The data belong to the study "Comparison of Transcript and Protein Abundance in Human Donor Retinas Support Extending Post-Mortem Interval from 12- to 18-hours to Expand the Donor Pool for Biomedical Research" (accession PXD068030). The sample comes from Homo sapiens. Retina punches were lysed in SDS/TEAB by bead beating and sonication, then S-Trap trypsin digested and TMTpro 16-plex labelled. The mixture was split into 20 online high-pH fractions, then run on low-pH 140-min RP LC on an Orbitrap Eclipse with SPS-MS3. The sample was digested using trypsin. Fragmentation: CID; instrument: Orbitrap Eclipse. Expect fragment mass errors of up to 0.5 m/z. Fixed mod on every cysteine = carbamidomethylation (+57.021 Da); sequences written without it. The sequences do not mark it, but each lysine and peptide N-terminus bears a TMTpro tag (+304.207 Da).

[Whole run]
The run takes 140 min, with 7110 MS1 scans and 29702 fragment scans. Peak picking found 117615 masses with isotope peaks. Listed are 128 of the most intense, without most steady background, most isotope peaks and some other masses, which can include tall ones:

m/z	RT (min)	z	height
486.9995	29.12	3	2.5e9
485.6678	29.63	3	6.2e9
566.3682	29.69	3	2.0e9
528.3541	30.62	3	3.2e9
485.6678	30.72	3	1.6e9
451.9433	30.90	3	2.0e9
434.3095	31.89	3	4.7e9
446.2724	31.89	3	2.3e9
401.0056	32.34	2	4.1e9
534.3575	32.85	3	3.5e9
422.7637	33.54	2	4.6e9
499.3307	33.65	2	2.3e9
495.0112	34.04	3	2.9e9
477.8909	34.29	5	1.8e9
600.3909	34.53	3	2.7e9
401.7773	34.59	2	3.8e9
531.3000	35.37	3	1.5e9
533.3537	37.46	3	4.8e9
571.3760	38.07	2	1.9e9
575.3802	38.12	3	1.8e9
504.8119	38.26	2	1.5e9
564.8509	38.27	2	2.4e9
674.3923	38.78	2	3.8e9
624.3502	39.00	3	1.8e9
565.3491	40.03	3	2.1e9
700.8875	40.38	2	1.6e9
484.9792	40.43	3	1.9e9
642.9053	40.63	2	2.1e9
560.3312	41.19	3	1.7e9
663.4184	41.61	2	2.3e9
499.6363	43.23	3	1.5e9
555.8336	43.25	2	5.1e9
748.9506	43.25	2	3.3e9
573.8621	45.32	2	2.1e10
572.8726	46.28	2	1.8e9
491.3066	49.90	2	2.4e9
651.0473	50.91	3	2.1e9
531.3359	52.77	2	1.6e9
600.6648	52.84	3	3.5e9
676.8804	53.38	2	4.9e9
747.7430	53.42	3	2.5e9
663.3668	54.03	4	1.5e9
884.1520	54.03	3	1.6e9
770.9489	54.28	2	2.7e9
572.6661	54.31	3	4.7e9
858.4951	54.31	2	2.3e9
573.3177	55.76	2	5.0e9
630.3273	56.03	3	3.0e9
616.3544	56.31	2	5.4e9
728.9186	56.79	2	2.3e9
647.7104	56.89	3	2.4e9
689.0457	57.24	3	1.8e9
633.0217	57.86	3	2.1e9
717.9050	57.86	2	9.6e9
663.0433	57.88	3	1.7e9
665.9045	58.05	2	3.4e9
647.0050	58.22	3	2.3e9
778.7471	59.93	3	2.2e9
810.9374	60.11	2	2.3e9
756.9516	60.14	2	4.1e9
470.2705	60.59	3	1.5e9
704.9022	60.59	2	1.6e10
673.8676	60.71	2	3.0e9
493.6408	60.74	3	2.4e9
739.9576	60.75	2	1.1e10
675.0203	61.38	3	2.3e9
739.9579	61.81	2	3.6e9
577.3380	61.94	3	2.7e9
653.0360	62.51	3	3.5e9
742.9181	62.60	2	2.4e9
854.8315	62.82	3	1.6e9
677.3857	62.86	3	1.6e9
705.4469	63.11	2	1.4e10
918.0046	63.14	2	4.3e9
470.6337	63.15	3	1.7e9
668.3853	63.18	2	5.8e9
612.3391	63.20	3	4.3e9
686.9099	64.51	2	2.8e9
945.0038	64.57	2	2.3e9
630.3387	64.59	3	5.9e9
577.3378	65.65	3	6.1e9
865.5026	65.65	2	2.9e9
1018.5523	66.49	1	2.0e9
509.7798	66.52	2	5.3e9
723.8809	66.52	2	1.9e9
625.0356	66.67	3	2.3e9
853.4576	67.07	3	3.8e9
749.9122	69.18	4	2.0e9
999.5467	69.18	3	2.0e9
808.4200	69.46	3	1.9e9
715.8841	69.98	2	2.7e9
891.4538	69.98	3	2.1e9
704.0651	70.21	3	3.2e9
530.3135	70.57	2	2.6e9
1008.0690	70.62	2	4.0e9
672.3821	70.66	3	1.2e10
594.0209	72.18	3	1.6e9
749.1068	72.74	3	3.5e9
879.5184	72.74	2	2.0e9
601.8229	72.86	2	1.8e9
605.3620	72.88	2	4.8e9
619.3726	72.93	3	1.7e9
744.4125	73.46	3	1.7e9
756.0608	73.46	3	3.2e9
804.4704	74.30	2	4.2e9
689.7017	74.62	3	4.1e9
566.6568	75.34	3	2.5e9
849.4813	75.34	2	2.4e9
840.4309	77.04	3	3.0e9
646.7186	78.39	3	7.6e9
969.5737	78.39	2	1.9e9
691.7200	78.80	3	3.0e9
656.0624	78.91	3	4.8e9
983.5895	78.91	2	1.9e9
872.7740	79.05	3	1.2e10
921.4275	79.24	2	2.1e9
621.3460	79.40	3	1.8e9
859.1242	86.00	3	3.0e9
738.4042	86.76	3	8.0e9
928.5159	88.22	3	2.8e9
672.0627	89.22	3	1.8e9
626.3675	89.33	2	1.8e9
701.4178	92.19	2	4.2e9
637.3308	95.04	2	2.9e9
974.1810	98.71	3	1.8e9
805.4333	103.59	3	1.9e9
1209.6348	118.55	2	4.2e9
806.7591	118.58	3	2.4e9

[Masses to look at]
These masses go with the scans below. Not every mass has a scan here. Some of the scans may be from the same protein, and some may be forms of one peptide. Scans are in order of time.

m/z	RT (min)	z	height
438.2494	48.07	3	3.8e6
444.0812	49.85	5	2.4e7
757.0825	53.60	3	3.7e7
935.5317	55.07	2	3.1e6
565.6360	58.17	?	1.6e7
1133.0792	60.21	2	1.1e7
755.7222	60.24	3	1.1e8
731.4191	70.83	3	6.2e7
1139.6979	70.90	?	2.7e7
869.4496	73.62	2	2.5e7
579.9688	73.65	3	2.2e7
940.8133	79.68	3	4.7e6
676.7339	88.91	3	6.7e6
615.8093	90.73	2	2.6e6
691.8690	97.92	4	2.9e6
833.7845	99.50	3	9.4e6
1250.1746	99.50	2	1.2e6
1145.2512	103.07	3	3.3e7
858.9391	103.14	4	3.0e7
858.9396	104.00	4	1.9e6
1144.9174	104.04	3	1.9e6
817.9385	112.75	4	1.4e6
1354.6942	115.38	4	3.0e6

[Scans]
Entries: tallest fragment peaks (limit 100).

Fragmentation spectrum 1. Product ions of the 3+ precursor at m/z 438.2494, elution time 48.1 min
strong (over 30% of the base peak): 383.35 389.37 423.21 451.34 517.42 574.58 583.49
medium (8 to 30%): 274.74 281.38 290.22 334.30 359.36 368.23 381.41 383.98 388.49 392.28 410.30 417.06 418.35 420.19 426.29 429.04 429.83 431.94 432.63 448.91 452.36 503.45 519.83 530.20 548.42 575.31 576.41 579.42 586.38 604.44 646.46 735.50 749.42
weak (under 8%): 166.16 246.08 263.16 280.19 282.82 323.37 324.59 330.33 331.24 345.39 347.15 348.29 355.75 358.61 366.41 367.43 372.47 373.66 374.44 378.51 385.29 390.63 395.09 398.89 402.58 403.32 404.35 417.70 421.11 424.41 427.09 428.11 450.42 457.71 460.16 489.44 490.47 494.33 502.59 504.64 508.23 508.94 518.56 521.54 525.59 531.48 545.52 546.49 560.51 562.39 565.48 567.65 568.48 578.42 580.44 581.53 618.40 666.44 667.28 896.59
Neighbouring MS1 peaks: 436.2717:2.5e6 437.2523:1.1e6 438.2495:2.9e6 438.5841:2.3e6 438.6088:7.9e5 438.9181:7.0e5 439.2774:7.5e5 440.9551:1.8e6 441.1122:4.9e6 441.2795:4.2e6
Labelled peaks: 166.16 -> y1, 280.19 -> y2, 417.06 -> y3, 530.20 -> y4, 667.28 -> y5, 334.30 -> y5 2+, 418.35 -> b1, 646.46 -> b3, 392.28 -> b4 2+, 896.59 -> b5, 574.58 -> b7 2+, 489.44 -> a2, 383.35 -> b7 3+ or b4-H2O 2+, 517.42 -> b2 or b6 2+, 432.63 -> p-H2O 3+
Call: LVEHLHNF [firm]
From: ATP-binding cassette sub-family D member 3 (ABCD3, P28288)

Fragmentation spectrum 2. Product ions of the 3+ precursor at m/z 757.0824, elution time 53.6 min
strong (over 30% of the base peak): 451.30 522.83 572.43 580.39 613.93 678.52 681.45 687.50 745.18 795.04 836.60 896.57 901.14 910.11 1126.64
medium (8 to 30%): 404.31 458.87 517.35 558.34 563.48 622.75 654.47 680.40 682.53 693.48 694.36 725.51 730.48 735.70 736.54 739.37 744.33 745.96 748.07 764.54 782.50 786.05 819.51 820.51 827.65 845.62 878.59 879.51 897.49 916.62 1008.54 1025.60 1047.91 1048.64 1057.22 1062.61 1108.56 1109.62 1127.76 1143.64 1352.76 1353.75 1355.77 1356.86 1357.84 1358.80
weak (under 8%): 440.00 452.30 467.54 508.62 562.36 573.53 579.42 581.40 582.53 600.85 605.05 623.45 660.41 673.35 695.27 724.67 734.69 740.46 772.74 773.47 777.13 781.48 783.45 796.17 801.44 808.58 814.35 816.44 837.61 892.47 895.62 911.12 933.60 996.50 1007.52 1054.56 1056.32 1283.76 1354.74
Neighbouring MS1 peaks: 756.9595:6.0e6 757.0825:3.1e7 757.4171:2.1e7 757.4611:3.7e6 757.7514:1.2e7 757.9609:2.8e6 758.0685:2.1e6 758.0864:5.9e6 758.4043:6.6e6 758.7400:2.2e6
Labelled peaks: 451.30 -> y1, 580.39 -> y2, 681.45 -> y3, 782.50 -> y4, 896.57 -> y5, 1025.60 -> y6, 1126.64 -> y7, 1353.75 -> y9, 808.58 -> y11 2+, 933.60 -> y13 2+, 404.31 -> b1, 517.35 -> b2, 654.47 -> b3, 801.44 -> b4, 916.62 -> b5, 458.87 -> b5 2+, 522.83 -> b6 2+, 1143.64 -> b7, 572.43 -> b7 2+, 687.50 -> b9 2+, 744.33 -> b10 2+, 795.04 -> b11 2+, 845.62 -> b12 2+, 910.11 -> b13 2+, 562.36 -> y2-H2O, 1007.52 -> y6-H2O, 1008.54 -> y6-NH3, 1109.62 -> y7-NH3, 1355.77 -> b9-H2O, 678.52 -> b9-H2O 2+, 786.05 -> b11-H2O 2+, 836.60 -> b12-H2O 2+, 901.14 -> b13-H2O 2+, 622.75 -> b8 2+ or y13 3+, 452.30 -> y1 isotope, 581.40 -> y2 isotope, 682.53 -> y3 isotope, 897.49 -> y5 isotope, 1127.76 -> y7 isotope, 1354.74 -> y9 isotope, 1356.86 -> b9-H2O isotope
Call: VLHFDQVTENTTEK [firm]
From: Serpin B4 (SERPINB4, P48594)

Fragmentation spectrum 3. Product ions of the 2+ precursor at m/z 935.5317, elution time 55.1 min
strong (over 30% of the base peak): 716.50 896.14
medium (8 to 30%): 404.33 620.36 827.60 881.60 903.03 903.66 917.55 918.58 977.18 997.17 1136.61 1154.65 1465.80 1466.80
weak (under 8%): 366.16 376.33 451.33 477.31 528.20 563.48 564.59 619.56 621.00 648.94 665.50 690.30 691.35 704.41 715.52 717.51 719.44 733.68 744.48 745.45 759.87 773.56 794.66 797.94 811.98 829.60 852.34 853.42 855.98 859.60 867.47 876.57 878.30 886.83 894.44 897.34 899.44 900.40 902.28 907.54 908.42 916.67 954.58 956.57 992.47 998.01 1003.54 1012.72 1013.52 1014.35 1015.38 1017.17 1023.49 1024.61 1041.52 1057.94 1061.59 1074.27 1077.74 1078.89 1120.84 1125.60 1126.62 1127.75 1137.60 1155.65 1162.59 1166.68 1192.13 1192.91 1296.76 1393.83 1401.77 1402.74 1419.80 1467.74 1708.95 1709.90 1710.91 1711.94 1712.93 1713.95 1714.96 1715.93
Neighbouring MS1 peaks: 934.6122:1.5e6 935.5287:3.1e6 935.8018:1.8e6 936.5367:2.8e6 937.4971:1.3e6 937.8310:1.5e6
Labelled peaks: 451.33 -> y1, 619.56 -> y3, 716.50 -> y4, 829.60 -> y5, 916.67 -> y6, 1003.54 -> y7, 1166.68 -> y8, 1393.83 -> y11, 477.31 -> b2, 704.41 -> b5, 867.47 -> b6, 954.58 -> b7, 1041.52 -> b8, 1154.65 -> b9, 1419.80 -> b12, 1023.49 -> b8-H2O, 1136.61 -> b9-H2O, 1401.77 -> b12-H2O, 717.51 -> y4 isotope, 1024.61 -> b8-H2O isotope, 1137.60 -> b9-H2O isotope, 1155.65 -> b9 isotope, 1402.74 -> b12-H2O isotope
Call: GDGGLYSSLPPAK [firm]
From: Tumor necrosis factor receptor superfamily member 16 (NGFR, P08138)

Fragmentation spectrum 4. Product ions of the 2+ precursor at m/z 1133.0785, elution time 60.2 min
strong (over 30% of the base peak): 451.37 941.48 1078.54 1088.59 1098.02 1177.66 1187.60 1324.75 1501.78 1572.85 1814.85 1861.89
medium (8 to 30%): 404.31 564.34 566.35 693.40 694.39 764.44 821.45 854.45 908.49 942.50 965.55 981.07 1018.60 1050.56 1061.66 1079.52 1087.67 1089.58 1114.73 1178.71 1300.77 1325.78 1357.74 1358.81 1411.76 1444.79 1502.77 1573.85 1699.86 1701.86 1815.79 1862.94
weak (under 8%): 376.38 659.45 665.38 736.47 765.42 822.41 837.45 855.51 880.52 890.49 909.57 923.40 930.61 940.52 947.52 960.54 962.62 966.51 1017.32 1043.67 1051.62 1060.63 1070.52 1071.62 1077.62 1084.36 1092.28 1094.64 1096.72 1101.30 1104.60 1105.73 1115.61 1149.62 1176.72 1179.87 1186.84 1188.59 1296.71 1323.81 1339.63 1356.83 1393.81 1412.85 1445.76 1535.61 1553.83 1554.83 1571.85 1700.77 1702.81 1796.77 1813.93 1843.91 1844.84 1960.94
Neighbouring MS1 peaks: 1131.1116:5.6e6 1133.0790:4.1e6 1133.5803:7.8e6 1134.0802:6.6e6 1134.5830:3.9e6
Labelled peaks: 451.37 -> y1, 566.35 -> y2, 854.45 -> y4, 941.48 -> y5, 1088.59 -> y6, 1187.60 -> y7, 1300.77 -> y8, 1357.74 -> y9, 1444.79 -> y10, 1501.78 -> y11, 1572.85 -> y12, 1701.86 -> y13, 1861.89 -> y14, 404.31 -> b1, 564.34 -> b2, 693.40 -> b3, 764.44 -> b4, 821.45 -> b5, 908.49 -> b6, 965.55 -> b7, 1078.54 -> b8, 1177.66 -> b9, 1324.75 -> b10, 1411.76 -> b11, 1571.85 -> b12, 1699.86 -> b13, 1814.85 -> b14, 837.45 -> y4-NH3, 923.40 -> y5-H2O, 1070.52 -> y6-H2O, 1071.62 -> y6-NH3, 1843.91 -> y14-H2O, 890.49 -> b6-H2O, 947.52 -> b7-H2O, 1060.63 -> b8-H2O, 1393.81 -> b11-H2O, 1553.83 -> b12-H2O, 1796.77 -> b14-H2O, 376.38 -> a1, 665.38 -> a3, 736.47 -> a4, 880.52 -> a6, 1050.56 -> a8, 1149.62 -> a9, 1296.71 -> a10, 765.42 -> b4 isotope, 822.41 -> b5 isotope, 855.51 -> y4 isotope, 909.57 -> b6 isotope, 942.50 -> y5 isotope, 966.51 -> b7 isotope, 1079.52 -> b8 isotope, 1089.58 -> y6 isotope, 1178.71 -> b9 isotope, 1188.59 -> y7 isotope, 1325.78 -> b10 isotope, 1358.81 -> y9 isotope, 1412.85 -> b11 isotope, 1445.76 -> y10 isotope, 1502.77 -> y11 isotope, 1573.85 -> y12 isotope, 1700.77 -> b13 isotope, 1702.81 -> y13 isotope, 1815.79 -> b14 isotope, 1862.94 -> y14 isotope
Call: VCEAGSGLVFSCQDK [firm]
From: Tumor necrosis factor receptor superfamily member 16 (NGFR, P08138)

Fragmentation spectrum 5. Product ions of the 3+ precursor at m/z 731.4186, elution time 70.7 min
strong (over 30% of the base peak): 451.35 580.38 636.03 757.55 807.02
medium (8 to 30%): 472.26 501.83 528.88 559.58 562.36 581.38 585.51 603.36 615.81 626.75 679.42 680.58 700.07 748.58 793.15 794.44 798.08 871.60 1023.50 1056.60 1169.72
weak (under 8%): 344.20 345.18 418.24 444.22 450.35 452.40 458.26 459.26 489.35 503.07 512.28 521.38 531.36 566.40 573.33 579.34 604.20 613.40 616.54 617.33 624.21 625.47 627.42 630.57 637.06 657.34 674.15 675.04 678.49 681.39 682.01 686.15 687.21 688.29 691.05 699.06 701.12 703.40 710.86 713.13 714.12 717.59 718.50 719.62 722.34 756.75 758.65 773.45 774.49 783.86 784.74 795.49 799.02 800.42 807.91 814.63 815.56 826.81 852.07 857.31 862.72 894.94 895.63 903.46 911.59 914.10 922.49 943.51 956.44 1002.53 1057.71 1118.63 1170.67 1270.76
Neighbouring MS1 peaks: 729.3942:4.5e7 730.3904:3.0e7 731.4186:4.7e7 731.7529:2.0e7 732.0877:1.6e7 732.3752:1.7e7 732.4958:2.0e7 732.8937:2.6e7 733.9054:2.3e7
Labelled peaks: 451.35 -> y1, 580.38 -> y2, 679.42 -> y3, 794.44 -> y4, 922.49 -> y5, 1023.50 -> y6, 418.24 -> b1, 489.35 -> b2, 603.36 -> b3, 943.51 -> b6, 1056.60 -> b7, 528.88 -> b7 2+, 1169.72 -> b8, 585.51 -> b8 2+, 1270.76 -> b9, 636.03 -> b9 2+, 700.07 -> b10 2+, 757.55 -> b11 2+, 807.02 -> b12 2+, 871.60 -> b13 2+, 562.36 -> y2-H2O, 748.58 -> b11-H2O 2+, 798.08 -> b12-H2O 2+, 472.26 -> b6 2+ or b2-NH3, 452.40 -> y1 isotope, 581.38 -> y2 isotope, 604.20 -> b3 isotope, 1057.71 -> b7 isotope, 1170.67 -> b8 isotope
Call: IANPDQLLTQDVEK [firm]
From: ATP-binding cassette sub-family D member 3 (ABCD3, P28288)

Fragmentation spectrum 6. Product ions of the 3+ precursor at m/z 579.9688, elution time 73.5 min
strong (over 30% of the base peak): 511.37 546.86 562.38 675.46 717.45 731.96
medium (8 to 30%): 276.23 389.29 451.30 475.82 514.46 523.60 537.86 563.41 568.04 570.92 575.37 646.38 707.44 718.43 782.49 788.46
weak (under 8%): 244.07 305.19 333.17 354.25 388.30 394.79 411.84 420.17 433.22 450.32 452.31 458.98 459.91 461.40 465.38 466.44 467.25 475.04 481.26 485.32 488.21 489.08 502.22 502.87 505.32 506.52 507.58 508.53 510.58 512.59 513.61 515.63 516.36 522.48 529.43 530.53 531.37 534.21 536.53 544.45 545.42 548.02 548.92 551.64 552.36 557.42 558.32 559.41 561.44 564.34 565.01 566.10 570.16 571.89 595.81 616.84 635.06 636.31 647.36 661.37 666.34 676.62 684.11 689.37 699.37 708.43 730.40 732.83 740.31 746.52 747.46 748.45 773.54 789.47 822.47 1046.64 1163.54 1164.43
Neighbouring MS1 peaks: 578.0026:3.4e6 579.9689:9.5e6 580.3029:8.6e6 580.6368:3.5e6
Labelled peaks: 276.23 -> y2, 389.29 -> y3, 575.37 -> y4, 646.38 -> y5, 717.45 -> y6, 788.46 -> y7, 394.79 -> y7 2+, 458.98 -> y8 2+, 516.36 -> y9 2+, 505.32 -> b2, 636.31 -> b3, 707.44 -> b4, 822.47 -> b5, 475.82 -> b6 2+, 511.37 -> b7 2+, 546.86 -> b8 2+, 1163.54 -> b9, 675.46 -> b10 2+, 731.96 -> b11 2+, 782.49 -> b12 2+, 558.32 -> y4-NH3, 537.86 -> b8-H2O 2+, 647.36 -> y5 isotope, 708.43 -> b4 isotope, 718.43 -> y6 isotope, 789.47 -> y7 isotope, 1164.43 -> b9 isotope
Call: AEMADQAAAWLTR [good]
From: Complement C4-B (C4B, P0C0L5)

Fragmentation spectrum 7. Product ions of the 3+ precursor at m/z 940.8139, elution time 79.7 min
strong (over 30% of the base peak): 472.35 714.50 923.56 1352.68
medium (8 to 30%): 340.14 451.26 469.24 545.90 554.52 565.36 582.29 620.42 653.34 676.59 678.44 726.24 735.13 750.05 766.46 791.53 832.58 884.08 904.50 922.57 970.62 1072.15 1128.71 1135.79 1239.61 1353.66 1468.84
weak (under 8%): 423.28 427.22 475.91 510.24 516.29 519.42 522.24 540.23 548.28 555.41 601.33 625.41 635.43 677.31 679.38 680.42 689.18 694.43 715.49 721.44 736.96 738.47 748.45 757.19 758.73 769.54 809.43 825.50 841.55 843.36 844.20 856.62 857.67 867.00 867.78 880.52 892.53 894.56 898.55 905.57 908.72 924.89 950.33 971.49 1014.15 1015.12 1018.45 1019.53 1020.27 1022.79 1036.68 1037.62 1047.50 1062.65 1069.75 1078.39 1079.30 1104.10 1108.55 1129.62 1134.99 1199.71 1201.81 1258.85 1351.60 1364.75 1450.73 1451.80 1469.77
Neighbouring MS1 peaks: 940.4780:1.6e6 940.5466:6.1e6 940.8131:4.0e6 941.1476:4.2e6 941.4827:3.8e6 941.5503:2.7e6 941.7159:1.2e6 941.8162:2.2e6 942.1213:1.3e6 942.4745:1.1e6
Labelled peaks: 451.26 -> y1, 565.36 -> y2, 678.44 -> y3, 841.55 -> y4, 1468.84 -> y9, 735.13 -> y9 2+, 791.53 -> y10 2+, 892.53 -> y12 2+, 950.33 -> b6, 1108.55 -> b8, 1239.61 -> b9, 620.42 -> b9 2+, 1352.68 -> b10, 1072.15 -> b16 2+, 1128.71 -> b17 2+, 679.38 -> y3 isotope, 1353.66 -> b10 isotope, 1469.77 -> y9 isotope
Call: VGECEASAMLPLECQYLNK [firm]
From: Negative elongation factor A (NELFA, Q9H3P2)

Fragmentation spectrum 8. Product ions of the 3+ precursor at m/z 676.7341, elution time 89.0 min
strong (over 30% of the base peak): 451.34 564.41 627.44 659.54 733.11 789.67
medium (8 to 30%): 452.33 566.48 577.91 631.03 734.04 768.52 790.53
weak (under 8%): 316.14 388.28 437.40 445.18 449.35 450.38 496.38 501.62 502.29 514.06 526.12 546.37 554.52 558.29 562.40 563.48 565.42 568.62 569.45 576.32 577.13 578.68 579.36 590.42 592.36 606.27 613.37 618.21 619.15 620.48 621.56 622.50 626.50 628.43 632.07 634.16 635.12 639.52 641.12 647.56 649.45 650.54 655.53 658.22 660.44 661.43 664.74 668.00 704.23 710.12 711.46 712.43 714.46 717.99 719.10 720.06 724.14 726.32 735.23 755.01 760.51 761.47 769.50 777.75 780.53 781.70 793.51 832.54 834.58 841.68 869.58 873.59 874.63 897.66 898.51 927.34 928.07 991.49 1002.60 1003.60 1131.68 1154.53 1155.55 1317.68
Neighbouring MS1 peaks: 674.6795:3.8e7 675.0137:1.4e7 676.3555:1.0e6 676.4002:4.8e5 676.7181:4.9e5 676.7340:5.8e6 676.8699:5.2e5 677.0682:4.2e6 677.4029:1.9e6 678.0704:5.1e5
Labelled peaks: 451.34 -> y1, 564.41 -> y2, 711.46 -> y3, 768.52 -> y4, 897.66 -> y5, 647.56 -> b4, 760.51 -> b5, 873.59 -> b6, 437.40 -> b6 2+, 1002.60 -> b7, 566.48 -> b8 2+, 631.03 -> b9 2+, 659.54 -> b10 2+, 733.11 -> b11 2+, 789.67 -> b12 2+, 546.37 -> y2-H2O, 452.33 -> y1 isotope, 565.42 -> y2 isotope, 712.43 -> y3 isotope, 761.47 -> b5 isotope, 769.50 -> y4 isotope, 874.63 -> b6 isotope, 898.51 -> y5 isotope, 1003.60 -> b7 isotope
Call: TALGIIEEEGFLK [firm]
From: Mitochondrial uncoupling protein 4 (SLC25A27, O95847)

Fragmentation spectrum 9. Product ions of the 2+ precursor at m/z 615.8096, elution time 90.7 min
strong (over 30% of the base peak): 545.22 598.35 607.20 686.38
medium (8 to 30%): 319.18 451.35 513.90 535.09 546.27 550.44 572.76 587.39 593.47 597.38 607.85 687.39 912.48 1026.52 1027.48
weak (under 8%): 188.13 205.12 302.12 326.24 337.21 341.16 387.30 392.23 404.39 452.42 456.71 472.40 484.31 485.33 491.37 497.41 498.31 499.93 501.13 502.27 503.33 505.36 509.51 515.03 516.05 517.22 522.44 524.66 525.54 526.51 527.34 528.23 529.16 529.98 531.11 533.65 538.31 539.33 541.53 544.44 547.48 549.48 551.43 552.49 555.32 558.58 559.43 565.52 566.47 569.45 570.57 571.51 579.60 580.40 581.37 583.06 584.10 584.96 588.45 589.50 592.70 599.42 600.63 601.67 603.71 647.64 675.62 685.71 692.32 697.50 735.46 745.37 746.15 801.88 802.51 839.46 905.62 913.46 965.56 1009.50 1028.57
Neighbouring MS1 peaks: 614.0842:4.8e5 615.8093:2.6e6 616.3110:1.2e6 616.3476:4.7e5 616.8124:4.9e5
Labelled peaks: 205.12 -> y1, 319.18 -> y2, 545.22 -> y4, 692.32 -> y5, 539.33 -> b2, 686.38 -> b3, 912.48 -> b5, 1026.52 -> b6, 302.12 -> y2-NH3, 528.23 -> y4-NH3, 1009.50 -> b6-NH3, 607.20 -> p-H2O 2+, 529.16 -> y4-NH3 isotope, 546.27 -> y4 isotope, 687.39 -> b3 isotope, 913.46 -> b5 isotope
Call: SFFPENW [good]
From: Complement C4-B (C4B, P0C0L5) (or a close relative)

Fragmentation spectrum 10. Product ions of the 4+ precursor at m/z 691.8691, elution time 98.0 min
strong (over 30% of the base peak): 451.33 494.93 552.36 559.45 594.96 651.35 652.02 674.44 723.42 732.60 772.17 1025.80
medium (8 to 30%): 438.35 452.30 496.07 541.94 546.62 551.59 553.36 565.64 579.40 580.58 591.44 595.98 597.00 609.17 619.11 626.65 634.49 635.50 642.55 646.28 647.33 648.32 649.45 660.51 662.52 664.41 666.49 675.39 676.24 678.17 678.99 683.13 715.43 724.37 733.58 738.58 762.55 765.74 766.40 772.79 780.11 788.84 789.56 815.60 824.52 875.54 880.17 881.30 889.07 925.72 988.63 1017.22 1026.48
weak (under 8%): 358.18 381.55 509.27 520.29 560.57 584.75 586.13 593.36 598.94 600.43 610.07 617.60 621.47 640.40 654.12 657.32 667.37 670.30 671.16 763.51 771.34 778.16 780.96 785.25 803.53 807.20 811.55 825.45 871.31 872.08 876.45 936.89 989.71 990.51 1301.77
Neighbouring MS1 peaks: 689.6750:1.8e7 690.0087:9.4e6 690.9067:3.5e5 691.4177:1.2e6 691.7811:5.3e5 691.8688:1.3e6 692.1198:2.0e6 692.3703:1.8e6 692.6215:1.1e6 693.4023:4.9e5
Labelled peaks: 451.33 -> y1, 552.36 -> y2, 715.43 -> y3, 358.18 -> y3 2+, 732.60 -> y10 2+, 788.84 -> y11 2+, 824.52 -> y12 2+, 889.07 -> y13 2+, 634.49 -> b3, 762.55 -> b4, 875.54 -> b5, 988.63 -> b6, 494.93 -> b6 2+, 559.45 -> b7 2+, 594.96 -> b8 2+, 1301.77 -> b9, 651.35 -> b9 2+, 925.72 -> b14 2+, 1025.80 -> b16 2+, 642.55 -> b9-H2O 2+, 452.30 -> y1 isotope, 553.36 -> y2 isotope, 763.51 -> b4 isotope, 876.45 -> b5 isotope, 989.71 -> b6 isotope
Call: VTEQLIEAINN(+0.98)GDFEAYTK [good] or VTEQLIEAIN(+0.98)NGDFEAYTK [speculative]
From: Calcium/calmodulin-dependent protein kinase type II subunit delta (CAMK2D, Q13557)

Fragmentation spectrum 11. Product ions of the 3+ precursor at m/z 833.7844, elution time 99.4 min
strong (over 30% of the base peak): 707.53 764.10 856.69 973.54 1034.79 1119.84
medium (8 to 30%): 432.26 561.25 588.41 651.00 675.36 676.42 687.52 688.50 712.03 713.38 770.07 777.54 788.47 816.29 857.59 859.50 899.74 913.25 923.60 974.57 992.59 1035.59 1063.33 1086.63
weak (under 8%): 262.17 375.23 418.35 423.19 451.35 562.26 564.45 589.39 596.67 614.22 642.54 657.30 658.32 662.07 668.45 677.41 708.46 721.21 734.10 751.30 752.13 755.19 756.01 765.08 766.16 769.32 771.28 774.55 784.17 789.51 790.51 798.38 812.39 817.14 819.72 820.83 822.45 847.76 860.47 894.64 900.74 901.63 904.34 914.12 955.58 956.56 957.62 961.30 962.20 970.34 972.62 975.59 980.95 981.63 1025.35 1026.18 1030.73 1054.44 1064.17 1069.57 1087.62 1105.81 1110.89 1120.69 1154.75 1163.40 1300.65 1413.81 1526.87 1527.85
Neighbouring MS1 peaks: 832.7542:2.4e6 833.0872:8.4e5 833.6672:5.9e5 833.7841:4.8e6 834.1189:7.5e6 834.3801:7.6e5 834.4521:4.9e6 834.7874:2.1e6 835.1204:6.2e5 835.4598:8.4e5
Labelled peaks: 262.17 -> y2, 375.23 -> y3, 432.26 -> y4, 561.25 -> y5, 675.36 -> y6, 788.47 -> y7, 1086.63 -> y10, 418.35 -> b1, 588.41 -> b3, 687.52 -> b4, 1300.65 -> b10, 651.00 -> b10 2+, 1413.81 -> b11, 707.53 -> b11 2+, 856.69 -> b14 2+, 913.25 -> b15 2+, 1034.79 -> b17 2+, 1063.33 -> b18 2+, 1119.84 -> b19 2+, 657.30 -> y6-H2O, 764.10 -> y14 2+ or b12 2+, 859.50 -> y8 or b6, 973.54 -> y9 or b7, 562.26 -> y5 isotope, 589.39 -> b3 isotope, 676.42 -> y6 isotope, 789.51 -> y7 isotope, 1087.62 -> y10 isotope
Call: LGIVGDNPDDLLNALNEGISR [firm]
From: Gephyrin (GPHN, Q9NQX3)

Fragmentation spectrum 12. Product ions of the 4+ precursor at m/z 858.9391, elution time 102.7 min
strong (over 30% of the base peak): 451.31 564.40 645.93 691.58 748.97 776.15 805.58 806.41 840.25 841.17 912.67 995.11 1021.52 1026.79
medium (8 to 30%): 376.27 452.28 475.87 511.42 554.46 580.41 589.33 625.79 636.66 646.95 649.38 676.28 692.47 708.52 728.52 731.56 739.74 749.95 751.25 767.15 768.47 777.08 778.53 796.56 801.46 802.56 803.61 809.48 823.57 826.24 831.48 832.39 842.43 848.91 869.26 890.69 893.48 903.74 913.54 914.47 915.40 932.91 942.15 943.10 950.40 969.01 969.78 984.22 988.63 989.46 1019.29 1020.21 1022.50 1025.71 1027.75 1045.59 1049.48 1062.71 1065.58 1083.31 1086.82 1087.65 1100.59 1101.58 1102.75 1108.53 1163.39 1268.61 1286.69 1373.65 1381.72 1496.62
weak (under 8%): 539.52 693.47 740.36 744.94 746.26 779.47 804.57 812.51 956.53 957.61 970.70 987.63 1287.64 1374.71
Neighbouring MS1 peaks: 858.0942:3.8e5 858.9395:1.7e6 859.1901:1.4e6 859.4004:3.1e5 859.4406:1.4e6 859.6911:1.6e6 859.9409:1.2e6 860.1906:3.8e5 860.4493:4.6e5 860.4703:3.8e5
Labelled peaks: 451.31 -> y1, 564.40 -> y2, 692.47 -> y3, 823.57 -> y4, 1065.58 -> y6, 776.15 -> y10 2+, 869.26 -> y12 2+, 912.67 -> y13 2+, 969.01 -> y14 2+, 1026.79 -> y15 2+, 1083.31 -> y16 2+, 1163.39 -> y17 2+, 376.27 -> b1, 649.38 -> b3, 893.48 -> b5, 950.40 -> b6, 1021.52 -> b7, 1108.53 -> b8, 1268.61 -> b9, 1381.72 -> b10, 1496.62 -> b11, 748.97 -> b11 2+, 805.58 -> b12 2+, 848.91 -> b13 2+, 942.15 -> b15 2+, 796.56 -> b12-H2O 2+, 1045.59 -> b17-H2O 2+, 452.28 -> y1 isotope, 693.47 -> y3 isotope, 1022.50 -> b7 isotope
Call: ACIEN(+0.98)GASCIDISGEPQFLELMQLK [good]
From: Saccharopine dehydrogenase-like oxidoreductase (SCCPDH, Q8NBX0)

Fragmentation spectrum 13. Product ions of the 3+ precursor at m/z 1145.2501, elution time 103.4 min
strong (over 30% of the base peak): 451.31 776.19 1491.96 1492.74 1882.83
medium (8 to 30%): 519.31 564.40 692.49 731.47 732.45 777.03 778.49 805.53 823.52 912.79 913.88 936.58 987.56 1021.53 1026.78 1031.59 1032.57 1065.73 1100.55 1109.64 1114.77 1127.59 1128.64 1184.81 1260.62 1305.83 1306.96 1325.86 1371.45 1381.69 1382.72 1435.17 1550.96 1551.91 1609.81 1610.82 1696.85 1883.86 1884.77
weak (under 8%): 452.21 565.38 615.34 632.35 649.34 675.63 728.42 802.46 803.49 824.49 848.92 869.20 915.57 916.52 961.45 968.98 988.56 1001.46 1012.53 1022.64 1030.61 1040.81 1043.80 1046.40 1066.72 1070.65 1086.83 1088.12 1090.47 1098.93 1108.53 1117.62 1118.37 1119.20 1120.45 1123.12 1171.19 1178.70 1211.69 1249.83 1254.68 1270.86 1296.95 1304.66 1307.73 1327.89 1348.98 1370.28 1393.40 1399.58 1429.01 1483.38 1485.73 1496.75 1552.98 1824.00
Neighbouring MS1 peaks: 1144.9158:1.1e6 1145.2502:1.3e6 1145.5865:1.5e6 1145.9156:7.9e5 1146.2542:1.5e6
Labelled peaks: 451.31 -> y1, 564.40 -> y2, 692.49 -> y3, 823.52 -> y4, 936.58 -> y5, 1065.73 -> y6, 1178.70 -> y7, 1325.86 -> y8, 1550.96 -> y10, 776.19 -> y10 2+, 869.20 -> y12 2+, 1824.00 -> y13, 912.79 -> y13 2+, 968.98 -> y14 2+, 1026.78 -> y15 2+, 1270.86 -> y20 2+, 649.34 -> b3, 778.49 -> b4, 1021.53 -> b7, 1108.53 -> b8, 1381.69 -> b10, 1496.75 -> b11, 1609.81 -> b12, 1696.85 -> b13, 848.92 -> b13 2+, 1882.83 -> b15, 1184.81 -> b19 2+, 1305.83 -> b21 2+, 1371.45 -> b22 2+, 1435.17 -> b23 2+, 1491.96 -> b24 2+, 519.31 -> b2-NH3, 1090.47 -> b8-H2O, 805.53 -> b12 2+ or y4-H2O, 452.21 -> y1 isotope, 565.38 -> y2 isotope, 824.49 -> y4 isotope, 1022.64 -> b7 isotope, 1066.72 -> y6 isotope, 1382.72 -> b10 isotope, 1551.91 -> y10 isotope, 1610.82 -> b12 isotope, 1883.86 -> b15 isotope
Call: ACIEN(+0.98)GASCIDISGEPQFLELMQLK picked at isotope +1 [good]
From: Saccharopine dehydrogenase-like oxidoreductase (SCCPDH, Q8NBX0)

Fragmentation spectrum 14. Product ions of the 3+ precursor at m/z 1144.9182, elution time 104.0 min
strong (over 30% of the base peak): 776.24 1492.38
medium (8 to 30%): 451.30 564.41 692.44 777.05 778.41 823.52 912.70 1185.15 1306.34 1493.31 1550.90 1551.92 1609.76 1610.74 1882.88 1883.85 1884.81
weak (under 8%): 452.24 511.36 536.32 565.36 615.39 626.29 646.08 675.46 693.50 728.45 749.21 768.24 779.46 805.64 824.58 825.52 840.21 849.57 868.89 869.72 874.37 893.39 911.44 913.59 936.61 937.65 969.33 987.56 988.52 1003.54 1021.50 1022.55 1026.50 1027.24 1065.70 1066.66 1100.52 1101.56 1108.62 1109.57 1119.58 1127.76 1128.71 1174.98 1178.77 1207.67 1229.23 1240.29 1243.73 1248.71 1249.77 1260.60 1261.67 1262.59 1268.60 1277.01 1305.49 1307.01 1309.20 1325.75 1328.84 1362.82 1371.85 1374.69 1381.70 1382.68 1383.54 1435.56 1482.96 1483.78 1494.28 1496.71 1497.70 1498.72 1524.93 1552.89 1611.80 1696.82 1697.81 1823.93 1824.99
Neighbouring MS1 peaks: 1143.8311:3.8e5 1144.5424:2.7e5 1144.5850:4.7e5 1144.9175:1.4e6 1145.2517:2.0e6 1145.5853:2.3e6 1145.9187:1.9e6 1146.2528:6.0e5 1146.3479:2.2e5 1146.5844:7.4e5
The same neutral mass as scan 12, at another charge. Recurring here: that scan's b11, y1, y2, y3, y4, y6, y10 2+ and y13 2+.
Labelled peaks: 451.30 -> y1, 564.41 -> y2, 692.44 -> y3, 823.52 -> y4, 936.61 -> y5, 1065.70 -> y6, 1178.77 -> y7, 1325.75 -> y8, 1550.90 -> y10, 776.24 -> y10 2+, 1823.93 -> y13, 912.70 -> y13 2+, 536.32 -> b2, 778.41 -> b4, 893.39 -> b5, 1021.50 -> b7, 1108.62 -> b8, 1268.60 -> b9, 1381.70 -> b10, 1496.71 -> b11, 1609.76 -> b12, 1696.82 -> b13, 1882.88 -> b15, 675.46 -> y3-NH3, 1003.54 -> b7-H2O, 452.24 -> y1 isotope, 565.36 -> y2 isotope, 693.50 -> y3 isotope, 779.46 -> b4 isotope, 824.58 -> y4 isotope, 1382.68 -> b10 isotope, 1497.70 -> b11 isotope, 1551.92 -> y10 isotope, 1610.74 -> b12 isotope, 1824.99 -> y13 isotope
Call: ACIEN(+0.98)GASCIDISGEPQFLELMQLK [good]
From: Saccharopine dehydrogenase-like oxidoreductase (SCCPDH, Q8NBX0)

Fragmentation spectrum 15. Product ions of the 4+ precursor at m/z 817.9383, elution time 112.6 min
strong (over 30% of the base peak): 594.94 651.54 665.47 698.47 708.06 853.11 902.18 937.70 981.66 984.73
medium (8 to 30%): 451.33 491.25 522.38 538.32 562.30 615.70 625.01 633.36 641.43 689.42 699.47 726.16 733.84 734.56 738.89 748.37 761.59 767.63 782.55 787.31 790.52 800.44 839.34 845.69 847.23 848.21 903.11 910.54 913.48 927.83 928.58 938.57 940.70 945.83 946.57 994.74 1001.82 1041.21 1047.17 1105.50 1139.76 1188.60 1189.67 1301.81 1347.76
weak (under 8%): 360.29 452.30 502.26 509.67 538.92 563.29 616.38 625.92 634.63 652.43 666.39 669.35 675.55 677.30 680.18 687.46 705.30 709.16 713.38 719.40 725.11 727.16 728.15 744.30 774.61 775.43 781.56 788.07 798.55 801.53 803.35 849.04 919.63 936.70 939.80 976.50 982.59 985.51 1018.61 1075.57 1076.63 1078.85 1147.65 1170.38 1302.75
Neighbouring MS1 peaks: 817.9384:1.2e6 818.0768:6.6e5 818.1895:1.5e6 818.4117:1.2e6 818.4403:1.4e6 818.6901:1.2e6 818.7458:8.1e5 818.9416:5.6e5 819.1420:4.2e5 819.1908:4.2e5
Labelled peaks: 451.33 -> y1, 522.38 -> y2, 669.35 -> y3, 798.55 -> y4, 913.48 -> y5, 641.43 -> y9 2+, 698.47 -> y10 2+, 733.84 -> y11 2+, 848.21 -> y13 2+, 927.83 -> y14 2+, 984.73 -> y15 2+, 1041.21 -> y16 2+, 616.38 -> b3, 1018.61 -> b7, 1075.57 -> b8, 1188.60 -> b9, 594.94 -> b9 2+, 1301.81 -> b10, 708.06 -> b11 2+, 845.69 -> b13 2+, 902.18 -> b14 2+, 937.70 -> b15 2+, 994.74 -> b16 2+, 651.54 -> b10 2+ or y3-H2O, 790.52 -> b5 or y12 2+, 452.30 -> y1 isotope, 1189.67 -> b9 isotope, 1302.75 -> b10 isotope
Call: PTLSSEVGIIICDIANPASLDEM(+15.99)AK [firm]
From: Saccharopine dehydrogenase-like oxidoreductase (SCCPDH, Q8NBX0)

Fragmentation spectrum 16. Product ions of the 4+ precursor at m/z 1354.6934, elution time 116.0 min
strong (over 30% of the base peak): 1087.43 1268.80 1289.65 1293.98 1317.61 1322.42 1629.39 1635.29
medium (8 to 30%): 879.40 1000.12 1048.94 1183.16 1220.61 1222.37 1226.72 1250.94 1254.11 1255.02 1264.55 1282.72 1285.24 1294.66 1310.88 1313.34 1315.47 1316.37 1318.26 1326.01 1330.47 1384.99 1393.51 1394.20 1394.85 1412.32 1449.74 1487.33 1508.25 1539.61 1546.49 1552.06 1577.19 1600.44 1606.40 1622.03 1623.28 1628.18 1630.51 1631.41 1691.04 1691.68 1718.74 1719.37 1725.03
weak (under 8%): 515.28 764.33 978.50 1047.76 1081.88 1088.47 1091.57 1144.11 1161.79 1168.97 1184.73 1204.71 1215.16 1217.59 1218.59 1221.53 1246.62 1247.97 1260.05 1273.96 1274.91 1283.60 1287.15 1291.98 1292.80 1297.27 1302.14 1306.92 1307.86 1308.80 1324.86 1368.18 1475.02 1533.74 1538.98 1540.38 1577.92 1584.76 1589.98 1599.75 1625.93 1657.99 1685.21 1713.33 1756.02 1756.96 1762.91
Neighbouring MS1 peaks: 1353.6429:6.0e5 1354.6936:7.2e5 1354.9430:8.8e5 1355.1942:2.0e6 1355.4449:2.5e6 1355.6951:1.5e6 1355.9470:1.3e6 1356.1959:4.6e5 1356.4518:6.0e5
Labelled peaks: none
Call: unassigned

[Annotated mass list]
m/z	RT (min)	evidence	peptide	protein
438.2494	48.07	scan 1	LVEHLHNF	ABCD3
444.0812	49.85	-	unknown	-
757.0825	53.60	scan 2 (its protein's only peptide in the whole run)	VLHFDQVTENTTEK	SERPINB4 (rests on one peptide)
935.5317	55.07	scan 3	GDGGLYSSLPPAK	NGFR
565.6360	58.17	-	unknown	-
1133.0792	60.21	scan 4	VCEAGSGLVFSCQDK	NGFR
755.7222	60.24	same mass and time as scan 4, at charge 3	VCEAGSGLVFSCQDK	NGFR
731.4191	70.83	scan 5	IANPDQLLTQDVEK	ABCD3
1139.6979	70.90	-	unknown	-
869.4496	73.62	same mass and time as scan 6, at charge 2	AEMADQAAAWLTR	C4B
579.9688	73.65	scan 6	AEMADQAAAWLTR	C4B
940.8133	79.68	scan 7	VGECEASAMLPLECQYLNK	NELFA
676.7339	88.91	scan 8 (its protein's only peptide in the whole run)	TALGIIEEEGFLK	SLC25A27 (rests on one peptide)
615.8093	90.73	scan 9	SFFPENW	C4B (or a close relative)
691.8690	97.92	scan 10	VTEQLIEAINN(+0.98)GDFEAYTK (site uncertain)	CAMK2D
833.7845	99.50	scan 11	LGIVGDNPDDLLNALNEGISR	GPHN
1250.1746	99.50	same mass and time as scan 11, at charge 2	LGIVGDNPDDLLNALNEGISR	GPHN
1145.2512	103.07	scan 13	ACIEN(+0.98)GASCIDISGEPQFLELMQLK picked at isotope +1	SCCPDH
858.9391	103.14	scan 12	ACIEN(+0.98)GASCIDISGEPQFLELMQLK	SCCPDH
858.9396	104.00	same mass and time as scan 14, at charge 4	ACIEN(+0.98)GASCIDISGEPQFLELMQLK	SCCPDH
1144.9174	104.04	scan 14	ACIEN(+0.98)GASCIDISGEPQFLELMQLK	SCCPDH
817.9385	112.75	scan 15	PTLSSEVGIIICDIANPASLDEM(+15.99)AK	SCCPDH
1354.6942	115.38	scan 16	unknown	-

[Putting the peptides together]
- Scans 1 and 5: 2 peptides of ATP-binding cassette sub-family D member 3 (ABCD3, P28288). These scans cover residues 182-195 and 299-306 of its 659 residues.
- Scans 3 and 4: 2 peptides of Tumor necrosis factor receptor superfamily member 16 (NGFR, P08138). These scans cover residues 127-141 and 331-343 of its 427 residues.
- Scans 6 and 9: 2 peptides of Complement C4-B (C4B, P0C0L5). These scans cover residues 776-782 and 1279-1291 of its 1744 residues. 1 of the peptides could also come from a close relative.
- Scans 12, 13, 14 and 15: 2 peptides of Saccharopine dehydrogenase-like oxidoreductase (SCCPDH, Q8NBX0). These scans cover residues 66-90 and 112-136 of its 429 residues.